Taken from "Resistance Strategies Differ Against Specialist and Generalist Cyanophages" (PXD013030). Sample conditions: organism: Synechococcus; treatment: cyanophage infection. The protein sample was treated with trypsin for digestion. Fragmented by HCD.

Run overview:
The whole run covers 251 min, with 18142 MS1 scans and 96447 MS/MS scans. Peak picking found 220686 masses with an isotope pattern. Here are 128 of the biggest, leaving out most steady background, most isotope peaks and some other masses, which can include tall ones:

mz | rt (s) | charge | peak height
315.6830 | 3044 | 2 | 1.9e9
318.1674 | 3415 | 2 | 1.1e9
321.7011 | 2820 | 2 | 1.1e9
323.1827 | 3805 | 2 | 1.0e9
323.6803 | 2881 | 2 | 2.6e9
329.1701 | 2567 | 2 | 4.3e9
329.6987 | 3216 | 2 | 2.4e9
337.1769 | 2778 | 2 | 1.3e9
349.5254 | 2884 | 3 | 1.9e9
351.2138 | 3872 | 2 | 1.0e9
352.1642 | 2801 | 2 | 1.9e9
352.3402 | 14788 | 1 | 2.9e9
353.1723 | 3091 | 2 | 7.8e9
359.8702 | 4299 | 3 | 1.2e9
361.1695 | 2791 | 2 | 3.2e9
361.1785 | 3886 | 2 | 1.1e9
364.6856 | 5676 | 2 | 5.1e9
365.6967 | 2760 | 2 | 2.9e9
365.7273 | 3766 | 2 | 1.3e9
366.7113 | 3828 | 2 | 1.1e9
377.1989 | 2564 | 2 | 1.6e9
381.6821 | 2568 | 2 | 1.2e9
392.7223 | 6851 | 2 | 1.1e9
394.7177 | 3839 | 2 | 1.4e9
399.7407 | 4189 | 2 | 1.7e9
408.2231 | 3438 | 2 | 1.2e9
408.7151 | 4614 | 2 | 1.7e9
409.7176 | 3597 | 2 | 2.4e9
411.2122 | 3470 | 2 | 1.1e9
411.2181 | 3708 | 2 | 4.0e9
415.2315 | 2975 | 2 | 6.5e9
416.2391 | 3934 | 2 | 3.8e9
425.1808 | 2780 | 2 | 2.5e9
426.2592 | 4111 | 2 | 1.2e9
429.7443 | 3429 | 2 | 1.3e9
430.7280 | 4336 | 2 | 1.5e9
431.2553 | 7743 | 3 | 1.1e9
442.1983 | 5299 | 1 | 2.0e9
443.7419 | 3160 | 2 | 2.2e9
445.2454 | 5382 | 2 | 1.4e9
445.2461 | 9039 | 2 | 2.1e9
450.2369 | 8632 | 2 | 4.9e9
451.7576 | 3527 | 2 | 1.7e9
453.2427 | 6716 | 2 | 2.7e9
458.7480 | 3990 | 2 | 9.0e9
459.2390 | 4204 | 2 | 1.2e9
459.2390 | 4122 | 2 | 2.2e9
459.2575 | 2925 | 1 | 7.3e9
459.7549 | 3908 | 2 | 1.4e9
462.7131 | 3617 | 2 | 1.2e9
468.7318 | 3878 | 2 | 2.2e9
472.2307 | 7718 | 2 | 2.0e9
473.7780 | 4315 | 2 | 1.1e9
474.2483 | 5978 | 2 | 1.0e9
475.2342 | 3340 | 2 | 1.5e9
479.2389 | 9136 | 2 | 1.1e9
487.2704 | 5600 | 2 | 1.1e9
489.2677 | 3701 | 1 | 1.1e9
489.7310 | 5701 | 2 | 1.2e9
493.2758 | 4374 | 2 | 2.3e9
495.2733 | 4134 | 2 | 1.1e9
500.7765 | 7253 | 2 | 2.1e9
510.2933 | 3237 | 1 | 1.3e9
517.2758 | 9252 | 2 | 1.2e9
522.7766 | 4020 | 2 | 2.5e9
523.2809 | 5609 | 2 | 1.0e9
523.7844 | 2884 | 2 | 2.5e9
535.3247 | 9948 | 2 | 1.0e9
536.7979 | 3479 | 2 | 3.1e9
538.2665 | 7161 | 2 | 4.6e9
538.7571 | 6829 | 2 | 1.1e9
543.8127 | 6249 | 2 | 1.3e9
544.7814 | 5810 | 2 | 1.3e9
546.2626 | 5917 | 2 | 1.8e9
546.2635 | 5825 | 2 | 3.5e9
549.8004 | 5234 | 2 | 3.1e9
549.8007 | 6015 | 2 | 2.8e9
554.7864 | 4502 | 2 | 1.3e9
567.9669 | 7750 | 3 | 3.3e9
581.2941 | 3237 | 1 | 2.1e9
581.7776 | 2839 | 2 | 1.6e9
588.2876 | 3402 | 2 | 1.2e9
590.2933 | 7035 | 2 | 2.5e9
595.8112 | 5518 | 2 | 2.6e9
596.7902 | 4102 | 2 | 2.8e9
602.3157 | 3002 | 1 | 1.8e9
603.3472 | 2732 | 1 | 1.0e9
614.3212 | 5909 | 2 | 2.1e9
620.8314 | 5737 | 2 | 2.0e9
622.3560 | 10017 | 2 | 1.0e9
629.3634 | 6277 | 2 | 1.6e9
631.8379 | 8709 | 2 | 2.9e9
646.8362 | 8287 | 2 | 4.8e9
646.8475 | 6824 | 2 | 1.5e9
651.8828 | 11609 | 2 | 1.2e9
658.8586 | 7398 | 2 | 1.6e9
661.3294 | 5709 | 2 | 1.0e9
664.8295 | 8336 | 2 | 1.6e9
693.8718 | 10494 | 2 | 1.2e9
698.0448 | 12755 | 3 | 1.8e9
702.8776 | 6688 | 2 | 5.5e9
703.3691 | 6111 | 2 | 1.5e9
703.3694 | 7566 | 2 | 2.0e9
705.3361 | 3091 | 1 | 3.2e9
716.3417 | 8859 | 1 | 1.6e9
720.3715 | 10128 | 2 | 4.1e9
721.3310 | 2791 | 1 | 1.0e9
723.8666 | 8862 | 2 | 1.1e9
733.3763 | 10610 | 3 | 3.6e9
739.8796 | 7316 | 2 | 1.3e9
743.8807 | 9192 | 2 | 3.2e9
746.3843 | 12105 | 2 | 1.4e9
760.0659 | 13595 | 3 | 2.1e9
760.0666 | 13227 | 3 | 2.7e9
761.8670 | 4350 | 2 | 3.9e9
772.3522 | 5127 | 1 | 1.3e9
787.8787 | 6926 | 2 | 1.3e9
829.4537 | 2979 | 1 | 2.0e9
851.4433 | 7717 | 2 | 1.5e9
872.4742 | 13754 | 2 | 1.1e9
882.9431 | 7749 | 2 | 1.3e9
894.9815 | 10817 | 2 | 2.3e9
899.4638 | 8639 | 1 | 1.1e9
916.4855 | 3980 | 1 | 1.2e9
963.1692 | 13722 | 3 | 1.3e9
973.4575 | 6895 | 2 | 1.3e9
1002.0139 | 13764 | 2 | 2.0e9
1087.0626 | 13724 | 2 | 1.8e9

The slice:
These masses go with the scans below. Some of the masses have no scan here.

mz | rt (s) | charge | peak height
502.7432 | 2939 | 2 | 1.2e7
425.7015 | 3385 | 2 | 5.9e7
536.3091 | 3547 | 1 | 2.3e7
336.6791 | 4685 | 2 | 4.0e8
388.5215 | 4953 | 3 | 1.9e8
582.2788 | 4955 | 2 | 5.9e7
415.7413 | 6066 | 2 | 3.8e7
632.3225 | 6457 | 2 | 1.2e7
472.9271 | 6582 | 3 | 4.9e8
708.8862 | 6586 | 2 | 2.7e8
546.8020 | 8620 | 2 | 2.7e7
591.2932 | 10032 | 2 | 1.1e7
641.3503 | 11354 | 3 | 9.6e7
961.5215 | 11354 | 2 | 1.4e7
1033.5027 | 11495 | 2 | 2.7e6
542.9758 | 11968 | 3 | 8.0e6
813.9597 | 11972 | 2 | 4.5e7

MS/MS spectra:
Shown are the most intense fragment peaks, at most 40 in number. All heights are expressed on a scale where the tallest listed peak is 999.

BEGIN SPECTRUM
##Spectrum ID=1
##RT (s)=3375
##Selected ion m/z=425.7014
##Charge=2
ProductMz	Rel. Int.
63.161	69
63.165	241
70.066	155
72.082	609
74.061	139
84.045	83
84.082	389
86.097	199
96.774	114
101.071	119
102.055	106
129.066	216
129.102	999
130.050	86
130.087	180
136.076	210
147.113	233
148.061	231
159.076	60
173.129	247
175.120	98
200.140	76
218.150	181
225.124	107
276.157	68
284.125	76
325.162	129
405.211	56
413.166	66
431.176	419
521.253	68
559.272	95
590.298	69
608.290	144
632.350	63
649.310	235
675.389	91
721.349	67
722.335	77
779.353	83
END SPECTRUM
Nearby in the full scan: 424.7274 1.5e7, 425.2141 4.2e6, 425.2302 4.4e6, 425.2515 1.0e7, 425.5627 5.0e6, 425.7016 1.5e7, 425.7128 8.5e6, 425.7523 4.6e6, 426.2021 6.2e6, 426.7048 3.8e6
Annotation: no assignments
Peptide: unknown

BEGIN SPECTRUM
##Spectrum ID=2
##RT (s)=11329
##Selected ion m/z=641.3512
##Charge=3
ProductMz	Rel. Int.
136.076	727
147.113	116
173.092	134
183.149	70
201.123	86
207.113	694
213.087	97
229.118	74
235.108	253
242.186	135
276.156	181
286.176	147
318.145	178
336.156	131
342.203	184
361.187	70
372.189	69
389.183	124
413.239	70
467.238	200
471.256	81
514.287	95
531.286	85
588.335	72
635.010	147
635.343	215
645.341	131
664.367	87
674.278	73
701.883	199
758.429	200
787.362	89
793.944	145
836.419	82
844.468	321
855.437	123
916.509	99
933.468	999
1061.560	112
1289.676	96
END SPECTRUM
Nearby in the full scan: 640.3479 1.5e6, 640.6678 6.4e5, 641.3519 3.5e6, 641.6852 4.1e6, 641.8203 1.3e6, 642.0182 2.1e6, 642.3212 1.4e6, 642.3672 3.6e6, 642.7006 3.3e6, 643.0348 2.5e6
Annotation: no assignments
Peptide: no reliable match

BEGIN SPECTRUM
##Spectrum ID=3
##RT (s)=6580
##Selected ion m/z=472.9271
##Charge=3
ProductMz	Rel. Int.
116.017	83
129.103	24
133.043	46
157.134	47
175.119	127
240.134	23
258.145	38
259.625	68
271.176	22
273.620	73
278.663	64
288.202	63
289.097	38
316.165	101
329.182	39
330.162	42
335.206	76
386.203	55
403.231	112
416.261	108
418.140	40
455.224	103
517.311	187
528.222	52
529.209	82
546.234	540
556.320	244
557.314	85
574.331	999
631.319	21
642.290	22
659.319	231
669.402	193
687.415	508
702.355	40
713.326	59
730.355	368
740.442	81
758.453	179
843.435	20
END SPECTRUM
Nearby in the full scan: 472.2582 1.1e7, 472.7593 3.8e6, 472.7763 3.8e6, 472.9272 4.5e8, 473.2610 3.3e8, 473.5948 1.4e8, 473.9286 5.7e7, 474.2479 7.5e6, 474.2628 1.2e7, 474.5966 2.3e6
Annotation: C(cam) immonium = 133.04; y1 = 175.12; b2-H2O = 240.13; b2 = 258.15; y2-NH3 = 271.18; b4++ = 273.62; y5-H2O++ = 278.66; y2 = 288.20; QC[+57.0215] internal = 289.10; b5++ = 330.16; y6-H2O++ = 335.21; b3 = 386.20; y3 = 416.26; EQC[+57.0215] internal = 418.14; y4 = 517.31; b4-H2O = 528.22; b4-NH3 = 529.21; b4 = 546.23; y5-H2O = 556.32; y5 = 574.33; a5 = 631.32; b5-NH3 = 642.29; b5 = 659.32; y6-H2O = 669.40; y6 = 687.42; a6 = 702.36; b6-NH3 = 713.33; b6 = 730.36; y7-H2O = 740.44; y7 = 758.45; b7 = 843.44
Peptide: KEQC[+57.0215]LALGTQLR - near certain

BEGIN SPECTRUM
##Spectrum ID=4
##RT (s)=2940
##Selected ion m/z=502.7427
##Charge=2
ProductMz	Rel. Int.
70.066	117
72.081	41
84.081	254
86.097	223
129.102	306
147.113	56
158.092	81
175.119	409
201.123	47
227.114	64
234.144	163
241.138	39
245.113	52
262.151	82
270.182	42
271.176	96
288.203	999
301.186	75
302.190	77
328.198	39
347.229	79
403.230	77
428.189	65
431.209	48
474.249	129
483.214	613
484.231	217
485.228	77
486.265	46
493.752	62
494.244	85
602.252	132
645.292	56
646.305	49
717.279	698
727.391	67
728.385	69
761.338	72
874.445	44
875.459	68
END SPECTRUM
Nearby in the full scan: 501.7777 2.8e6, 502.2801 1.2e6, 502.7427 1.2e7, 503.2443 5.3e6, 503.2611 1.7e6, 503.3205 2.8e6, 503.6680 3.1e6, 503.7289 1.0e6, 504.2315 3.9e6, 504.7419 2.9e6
Annotation: L/I immonium = 86.10; y1-NH3 = 158.09; y1 = 175.12; b2-NH3 = 227.11; y2-NH3 = 271.18; y2 = 288.20; y3 = 403.23; b5 = 602.25; b6 = 717.28; y6 = 761.34
Peptide: SRDQDDLR - near certain

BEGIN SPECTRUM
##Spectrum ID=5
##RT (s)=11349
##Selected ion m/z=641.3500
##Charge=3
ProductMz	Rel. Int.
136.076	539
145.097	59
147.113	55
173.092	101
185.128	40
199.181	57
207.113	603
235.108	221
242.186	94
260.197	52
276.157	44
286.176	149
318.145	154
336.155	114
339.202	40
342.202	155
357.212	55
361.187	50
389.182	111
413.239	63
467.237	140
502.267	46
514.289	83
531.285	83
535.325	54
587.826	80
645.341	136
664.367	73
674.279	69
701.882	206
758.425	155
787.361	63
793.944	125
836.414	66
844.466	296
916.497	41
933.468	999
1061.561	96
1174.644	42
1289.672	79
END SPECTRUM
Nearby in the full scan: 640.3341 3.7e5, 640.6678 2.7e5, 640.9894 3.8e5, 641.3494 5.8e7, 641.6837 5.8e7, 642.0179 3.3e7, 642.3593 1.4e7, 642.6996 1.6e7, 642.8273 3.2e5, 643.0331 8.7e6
Annotation: Y immonium = 136.08; TA-CO internal = 145.10; y1 = 147.11; TA internal = 173.09; AL internal = 185.13; a2 = 207.11; b2 = 235.11; y2-H2O = 242.19; y2 = 260.20; TAL internal = 286.18; b3-H2O = 318.15; b3 = 336.16; LLD internal = 342.20; DLK internal = 357.21; b4-H2O = 389.18; ALLD internal = 413.24; y8++ = 467.24; b5-H2O = 502.27; y9++ = 531.29; y10++ = 587.83; y11++ = 645.34; y5 = 664.37; PGDNFE[+14.0157] internal = 674.28; y12++ = 701.88; y13++ = 758.43; y14++ = 793.94; y7 = 836.41; y15++ = 844.47; y8 = 933.47; y9 = 1061.56; y10 = 1174.64; y11 = 1289.67
Peptide: AYTALLDLKPGDNFE[+14.0157]IK - likely; or AYTALLDLKPGD[+14.0157]NFEIK - long shot
Too few site-determining ions to place the modification firmly.

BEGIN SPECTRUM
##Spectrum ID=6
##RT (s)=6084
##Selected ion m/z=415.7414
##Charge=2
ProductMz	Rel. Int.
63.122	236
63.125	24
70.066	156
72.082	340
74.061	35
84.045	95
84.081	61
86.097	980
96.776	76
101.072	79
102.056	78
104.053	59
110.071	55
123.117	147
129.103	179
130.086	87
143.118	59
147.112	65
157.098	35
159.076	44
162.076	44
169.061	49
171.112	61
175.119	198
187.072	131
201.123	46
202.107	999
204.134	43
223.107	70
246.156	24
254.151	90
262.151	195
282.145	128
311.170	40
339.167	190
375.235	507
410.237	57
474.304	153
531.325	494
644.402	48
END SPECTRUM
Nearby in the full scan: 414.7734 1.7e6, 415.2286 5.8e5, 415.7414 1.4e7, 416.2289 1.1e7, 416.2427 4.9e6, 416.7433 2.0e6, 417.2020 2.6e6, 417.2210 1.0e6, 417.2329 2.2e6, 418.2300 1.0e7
Annotation: V immonium = 72.08; E-H2O immonium = 84.05; L/I immonium = 86.10; a1 = 102.06; GV-CO internal = 129.10; GI-CO internal = 143.12; GV internal = 157.10; a2 = 159.08; b2-H2O = 169.06; GI internal = 171.11; y1 = 175.12; b2 = 187.07; IS internal = 201.12; y2 = 262.15; b3-H2O = 282.15; b4-H2O = 339.17; y3 = 375.24; y4 = 474.30; y5 = 531.33
Peptide: EGIGVISR - near certain

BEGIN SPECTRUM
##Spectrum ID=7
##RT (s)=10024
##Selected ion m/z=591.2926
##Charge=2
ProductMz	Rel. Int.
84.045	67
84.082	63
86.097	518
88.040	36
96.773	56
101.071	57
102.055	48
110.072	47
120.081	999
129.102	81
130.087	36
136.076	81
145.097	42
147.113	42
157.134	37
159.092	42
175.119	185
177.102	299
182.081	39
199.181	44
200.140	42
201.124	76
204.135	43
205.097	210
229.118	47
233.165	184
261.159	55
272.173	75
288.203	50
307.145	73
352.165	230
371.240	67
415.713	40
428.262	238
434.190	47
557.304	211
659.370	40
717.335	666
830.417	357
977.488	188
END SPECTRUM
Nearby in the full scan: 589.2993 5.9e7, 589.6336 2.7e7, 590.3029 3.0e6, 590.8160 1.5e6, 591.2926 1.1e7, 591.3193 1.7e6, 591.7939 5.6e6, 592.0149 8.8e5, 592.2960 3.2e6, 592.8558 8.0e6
Annotation: E-H2O immonium = 84.05; L/I immonium = 86.10; E immonium = 102.06; F immonium = 120.08; y1 = 175.12; a2 = 177.10; b2 = 205.10; FL-CO internal = 233.17; FL internal = 261.16; b3 = 352.17; y3 = 371.24; y7++ = 415.71; y4 = 428.26; y5 = 557.30; y6 = 717.34; y7 = 830.42; y8 = 977.49
Peptide: GFFLC[+57.0215]EGPVR - near certain

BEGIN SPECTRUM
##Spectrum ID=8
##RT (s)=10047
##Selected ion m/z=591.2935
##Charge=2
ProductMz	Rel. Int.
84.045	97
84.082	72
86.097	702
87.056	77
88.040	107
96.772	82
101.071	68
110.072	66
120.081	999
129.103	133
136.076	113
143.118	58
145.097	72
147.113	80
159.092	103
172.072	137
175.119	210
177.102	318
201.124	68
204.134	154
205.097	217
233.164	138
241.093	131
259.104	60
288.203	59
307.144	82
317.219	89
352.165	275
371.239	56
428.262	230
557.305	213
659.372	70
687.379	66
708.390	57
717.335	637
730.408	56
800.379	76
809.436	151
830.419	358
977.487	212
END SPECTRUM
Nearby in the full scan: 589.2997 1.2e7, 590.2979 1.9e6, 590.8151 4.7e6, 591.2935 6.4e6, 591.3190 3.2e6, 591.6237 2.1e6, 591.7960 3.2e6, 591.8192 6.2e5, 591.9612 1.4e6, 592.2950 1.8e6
The same precursor as scan 7 and at about the same time. Recurring here: scan 7's b3, y1, y3, y4, y5, y6, y7 and y8.
Annotation: E-H2O immonium = 84.05; L/I immonium = 86.10; F immonium = 120.08; y1 = 175.12; a2 = 177.10; b2 = 205.10; b3 = 352.17; y3 = 371.24; y4 = 428.26; y5 = 557.31; y6 = 717.34; y7 = 830.42; y8 = 977.49
Peptide: GFFLC[+57.0215]EGPVR - near certain

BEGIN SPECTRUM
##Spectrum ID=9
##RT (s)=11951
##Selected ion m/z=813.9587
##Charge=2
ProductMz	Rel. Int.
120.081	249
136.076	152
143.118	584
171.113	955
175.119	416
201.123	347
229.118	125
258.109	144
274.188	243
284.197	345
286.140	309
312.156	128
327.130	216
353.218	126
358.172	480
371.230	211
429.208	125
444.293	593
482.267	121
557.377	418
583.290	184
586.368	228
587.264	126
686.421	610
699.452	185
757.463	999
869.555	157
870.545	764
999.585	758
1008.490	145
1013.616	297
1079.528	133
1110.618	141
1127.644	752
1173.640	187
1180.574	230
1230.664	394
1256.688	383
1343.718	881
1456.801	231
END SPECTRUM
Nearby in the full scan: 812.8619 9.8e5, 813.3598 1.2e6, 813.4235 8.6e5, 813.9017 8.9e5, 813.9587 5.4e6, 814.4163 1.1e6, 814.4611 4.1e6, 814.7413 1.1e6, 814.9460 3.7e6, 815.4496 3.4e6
Annotation: a2 = 143.12; b2 = 171.11; y1 = 175.12; LS internal = 201.12; EQ internal = 258.11; y2 = 274.19; b3 = 284.20; b4-H2O = 353.22; b4 = 371.23; y4 = 444.29; b5-H2O = 482.27; y5 = 557.38; y6 = 686.42; y7 = 757.46; y8 = 870.55; y9 = 999.59; y10-NH3 = 1110.62; y10 = 1127.64; y11 = 1256.69; y12 = 1343.72; y13 = 1456.80
Peptide: AVLSEQELAELGIVR - near certain

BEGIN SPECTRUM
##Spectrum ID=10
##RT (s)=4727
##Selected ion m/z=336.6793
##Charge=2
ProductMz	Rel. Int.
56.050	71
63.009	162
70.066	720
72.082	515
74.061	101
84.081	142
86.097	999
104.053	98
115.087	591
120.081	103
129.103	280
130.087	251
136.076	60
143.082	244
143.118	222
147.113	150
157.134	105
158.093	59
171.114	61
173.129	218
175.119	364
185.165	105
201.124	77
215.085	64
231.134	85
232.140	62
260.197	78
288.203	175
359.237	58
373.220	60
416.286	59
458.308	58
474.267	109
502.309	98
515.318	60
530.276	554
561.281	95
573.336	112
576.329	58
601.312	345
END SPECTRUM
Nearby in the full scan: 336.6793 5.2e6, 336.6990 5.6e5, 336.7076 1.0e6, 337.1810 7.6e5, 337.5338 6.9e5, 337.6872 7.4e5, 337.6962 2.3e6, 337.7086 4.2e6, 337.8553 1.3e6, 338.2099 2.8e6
Annotation: no assignments
Peptide: none found

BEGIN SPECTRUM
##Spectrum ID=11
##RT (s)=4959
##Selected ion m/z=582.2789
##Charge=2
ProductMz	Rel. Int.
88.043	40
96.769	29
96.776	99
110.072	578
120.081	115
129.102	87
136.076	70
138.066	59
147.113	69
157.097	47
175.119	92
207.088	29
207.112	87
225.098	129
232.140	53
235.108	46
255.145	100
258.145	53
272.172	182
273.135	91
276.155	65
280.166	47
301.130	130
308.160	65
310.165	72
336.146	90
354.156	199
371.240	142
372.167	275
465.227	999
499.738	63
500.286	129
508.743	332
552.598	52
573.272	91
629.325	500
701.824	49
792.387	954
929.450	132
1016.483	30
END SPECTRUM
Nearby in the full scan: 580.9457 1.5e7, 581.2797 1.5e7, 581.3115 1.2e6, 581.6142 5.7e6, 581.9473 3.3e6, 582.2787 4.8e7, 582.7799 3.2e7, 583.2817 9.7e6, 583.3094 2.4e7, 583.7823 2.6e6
Annotation: H immonium = 110.07; F immonium = 120.08; Y immonium = 136.08; y1 = 175.12; SH-H2O internal = 207.09; a2 = 207.11; SH internal = 225.10; b2 = 235.11; y2-NH3 = 255.15; y2 = 272.17; HY-CO internal = 273.14; HY internal = 301.13; b3-H2O = 354.16; y3 = 371.24; b3 = 372.17; y7++ = 465.23; y8-H2O++ = 499.74; y4 = 500.29; y8++ = 508.74; prec-H2O++ = 573.27; y5 = 629.33; y6 = 792.39; y7 = 929.45; y8 = 1016.48
Peptide: FSHYEEVPR - near certain

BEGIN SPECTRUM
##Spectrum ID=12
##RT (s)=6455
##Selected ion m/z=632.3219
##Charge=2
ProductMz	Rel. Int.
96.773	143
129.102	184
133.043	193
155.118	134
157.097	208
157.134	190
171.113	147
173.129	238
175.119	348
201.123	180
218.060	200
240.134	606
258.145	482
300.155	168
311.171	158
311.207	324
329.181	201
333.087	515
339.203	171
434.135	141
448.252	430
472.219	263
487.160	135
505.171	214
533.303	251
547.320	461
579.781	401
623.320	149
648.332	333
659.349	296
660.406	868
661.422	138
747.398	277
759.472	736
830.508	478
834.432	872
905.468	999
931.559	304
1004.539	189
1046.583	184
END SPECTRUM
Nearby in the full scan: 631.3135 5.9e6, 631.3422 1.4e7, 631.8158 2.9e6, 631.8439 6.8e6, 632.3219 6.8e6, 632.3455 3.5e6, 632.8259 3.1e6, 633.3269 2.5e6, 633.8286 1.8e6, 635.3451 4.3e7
Annotation: a1 = 133.04; AV internal = 171.11; VT-CO internal = 173.13; y1 = 175.12; VT internal = 201.12; b2 = 218.06; b3 = 333.09; b4 = 434.14; y4 = 448.25; b5-H2O = 487.16; b5 = 505.17; y5 = 547.32; prec-H2O++ = 623.32; y6 = 660.41; y7 = 759.47; y8 = 830.51; y9 = 931.56; y10 = 1046.58
Peptide: C[+57.0215]GDTAVLVTATR - near certain

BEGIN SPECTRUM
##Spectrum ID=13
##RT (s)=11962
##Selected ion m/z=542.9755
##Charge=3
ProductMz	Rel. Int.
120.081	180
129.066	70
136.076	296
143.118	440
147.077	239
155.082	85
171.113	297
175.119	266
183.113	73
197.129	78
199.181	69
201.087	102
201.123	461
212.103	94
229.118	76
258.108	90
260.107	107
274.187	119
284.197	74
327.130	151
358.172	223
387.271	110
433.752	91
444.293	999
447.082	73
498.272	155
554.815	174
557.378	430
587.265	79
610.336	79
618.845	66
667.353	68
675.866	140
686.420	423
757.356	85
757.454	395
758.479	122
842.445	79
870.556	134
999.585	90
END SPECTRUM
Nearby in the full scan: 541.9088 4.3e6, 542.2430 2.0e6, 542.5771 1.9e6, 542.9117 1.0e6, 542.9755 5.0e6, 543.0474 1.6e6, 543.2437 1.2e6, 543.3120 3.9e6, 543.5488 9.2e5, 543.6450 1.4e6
The same neutral mass as scan 9, in a different charge state and at about the same time. The peaks in common include that scan's b3, y1, y2, y4, y5, y6, y7 and y9.
Annotation: a2 = 143.12; b2 = 171.11; y1 = 175.12; LS-H2O internal = 183.11; AE internal = 201.09; LS internal = 201.12; EQ internal = 258.11; y2 = 274.19; b3 = 284.20; y3 = 387.27; y4 = 444.29; y5 = 557.38; y6 = 686.42; y7 = 757.45; y9 = 999.59
Peptide: AVLSEQELAELGIVR - near certain

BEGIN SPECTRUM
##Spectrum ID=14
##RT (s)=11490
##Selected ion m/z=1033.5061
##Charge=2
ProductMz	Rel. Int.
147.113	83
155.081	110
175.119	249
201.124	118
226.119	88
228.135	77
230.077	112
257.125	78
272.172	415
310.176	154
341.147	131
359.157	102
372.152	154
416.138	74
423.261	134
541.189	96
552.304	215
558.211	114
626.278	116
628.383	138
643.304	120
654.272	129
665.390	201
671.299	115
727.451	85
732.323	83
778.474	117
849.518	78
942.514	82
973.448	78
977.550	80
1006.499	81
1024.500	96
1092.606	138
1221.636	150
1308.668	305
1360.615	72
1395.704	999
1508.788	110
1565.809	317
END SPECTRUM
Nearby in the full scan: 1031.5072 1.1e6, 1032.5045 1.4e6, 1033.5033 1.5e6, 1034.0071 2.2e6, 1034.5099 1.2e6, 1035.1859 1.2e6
Annotation: y1 = 147.11; IS internal = 201.12; ND internal = 230.08; b3 = 257.13; y2 = 310.18; b4 = 372.15; y3 = 423.26; b6-NH3 = 541.19; y4 = 552.30; b6 = 558.21; a7 = 643.30; b7-NH3 = 654.27; y5 = 665.39; b7 = 671.30; y6 = 778.47; y7 = 849.52; prec-H2O++ = 1024.50; y9 = 1092.61; y10 = 1221.64; y11 = 1308.67; y12 = 1395.70; y13 = 1508.79; y14 = 1565.81
Peptide: AANDEGISSEDQALLELYK - near certain

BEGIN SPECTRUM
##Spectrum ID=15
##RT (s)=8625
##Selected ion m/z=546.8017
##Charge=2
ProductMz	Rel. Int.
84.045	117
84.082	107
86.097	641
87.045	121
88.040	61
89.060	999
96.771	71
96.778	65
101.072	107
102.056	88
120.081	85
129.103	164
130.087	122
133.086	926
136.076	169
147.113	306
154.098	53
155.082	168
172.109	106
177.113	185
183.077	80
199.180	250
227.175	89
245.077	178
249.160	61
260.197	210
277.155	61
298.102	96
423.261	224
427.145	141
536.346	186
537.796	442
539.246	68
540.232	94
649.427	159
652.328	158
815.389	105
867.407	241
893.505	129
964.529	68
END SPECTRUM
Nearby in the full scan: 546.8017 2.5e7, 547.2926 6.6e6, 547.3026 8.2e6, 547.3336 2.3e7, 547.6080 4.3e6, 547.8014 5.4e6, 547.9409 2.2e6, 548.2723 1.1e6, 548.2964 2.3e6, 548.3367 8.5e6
Annotation: E-H2O immonium = 84.05; K-NH3 immonium = 84.08; L/I immonium = 86.10; D immonium = 88.04; a1 = 101.07; E immonium = 102.06; y1-H2O = 129.10; y1-NH3 = 130.09; Y immonium = 136.08; y1 = 147.11; a2 = 172.11; b2-NH3 = 183.08; IL-CO internal = 199.18; IL internal = 227.18; DE internal = 245.08; LY-CO internal = 249.16; y2 = 260.20; LY internal = 277.16; b3-NH3 = 298.10; y3 = 423.26; b4-NH3 = 427.15; y4 = 536.35; prec-H2O++ = 537.80; b5-H2O = 539.25; b5-NH3 = 540.23; y5 = 649.43; b6-H2O = 652.33; b7-H2O = 815.39; y7 = 893.51; y8 = 964.53
Peptide: QADEILYLK - near certain

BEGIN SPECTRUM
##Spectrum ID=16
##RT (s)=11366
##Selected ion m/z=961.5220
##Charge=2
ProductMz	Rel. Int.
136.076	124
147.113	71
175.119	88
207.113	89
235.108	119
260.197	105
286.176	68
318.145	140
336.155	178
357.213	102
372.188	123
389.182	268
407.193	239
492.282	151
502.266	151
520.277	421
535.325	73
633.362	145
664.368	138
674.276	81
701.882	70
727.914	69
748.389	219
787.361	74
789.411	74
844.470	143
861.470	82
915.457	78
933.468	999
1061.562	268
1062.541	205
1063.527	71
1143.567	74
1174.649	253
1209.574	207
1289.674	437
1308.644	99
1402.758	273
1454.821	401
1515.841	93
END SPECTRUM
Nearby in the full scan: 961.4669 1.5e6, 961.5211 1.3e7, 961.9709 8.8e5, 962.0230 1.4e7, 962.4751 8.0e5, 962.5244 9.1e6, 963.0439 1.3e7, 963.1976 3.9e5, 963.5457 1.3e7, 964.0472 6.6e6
Annotation: Y immonium = 136.08; y1 = 147.11; a2 = 207.11; b2 = 235.11; y2 = 260.20; TAL internal = 286.18; b3-H2O = 318.15; b3 = 336.16; DLK internal = 357.21; b4-H2O = 389.18; b4 = 407.19; a5 = 492.28; b5-H2O = 502.27; b5 = 520.28; b6 = 633.36; y5 = 664.37; PGDNFE[+14.0157] internal = 674.28; y12++ = 701.88; b7 = 748.39; y15++ = 844.47; b8 = 861.47; y8-H2O = 915.46; y8 = 933.47; y9 = 1061.56; y10 = 1174.65; y11 = 1289.67; y12 = 1402.76; y13 = 1515.84
Peptide: AYTALLDLKPGDNFE[+14.0157]IK - very likely

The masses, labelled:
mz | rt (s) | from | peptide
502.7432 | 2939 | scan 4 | SRDQDDLR
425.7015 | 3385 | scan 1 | not assigned
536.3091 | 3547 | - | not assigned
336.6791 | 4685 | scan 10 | not assigned
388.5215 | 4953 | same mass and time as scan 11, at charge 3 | FSHYEEVPR
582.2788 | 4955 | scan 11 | FSHYEEVPR
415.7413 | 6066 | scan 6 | EGIGVISR
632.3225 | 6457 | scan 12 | C[+57.0215]GDTAVLVTATR
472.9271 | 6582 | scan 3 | KEQC[+57.0215]LALGTQLR
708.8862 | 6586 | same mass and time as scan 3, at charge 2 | KEQC[+57.0215]LALGTQLR
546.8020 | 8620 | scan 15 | QADEILYLK
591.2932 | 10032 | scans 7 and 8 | GFFLC[+57.0215]EGPVR
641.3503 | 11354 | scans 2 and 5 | AYTALLDLKPGDNFE[+14.0157]IK (site uncertain)
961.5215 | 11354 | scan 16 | AYTALLDLKPGDNFE[+14.0157]IK
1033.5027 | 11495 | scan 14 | AANDEGISSEDQALLELYK
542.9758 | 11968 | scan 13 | AVLSEQELAELGIVR
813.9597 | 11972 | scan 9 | AVLSEQELAELGIVR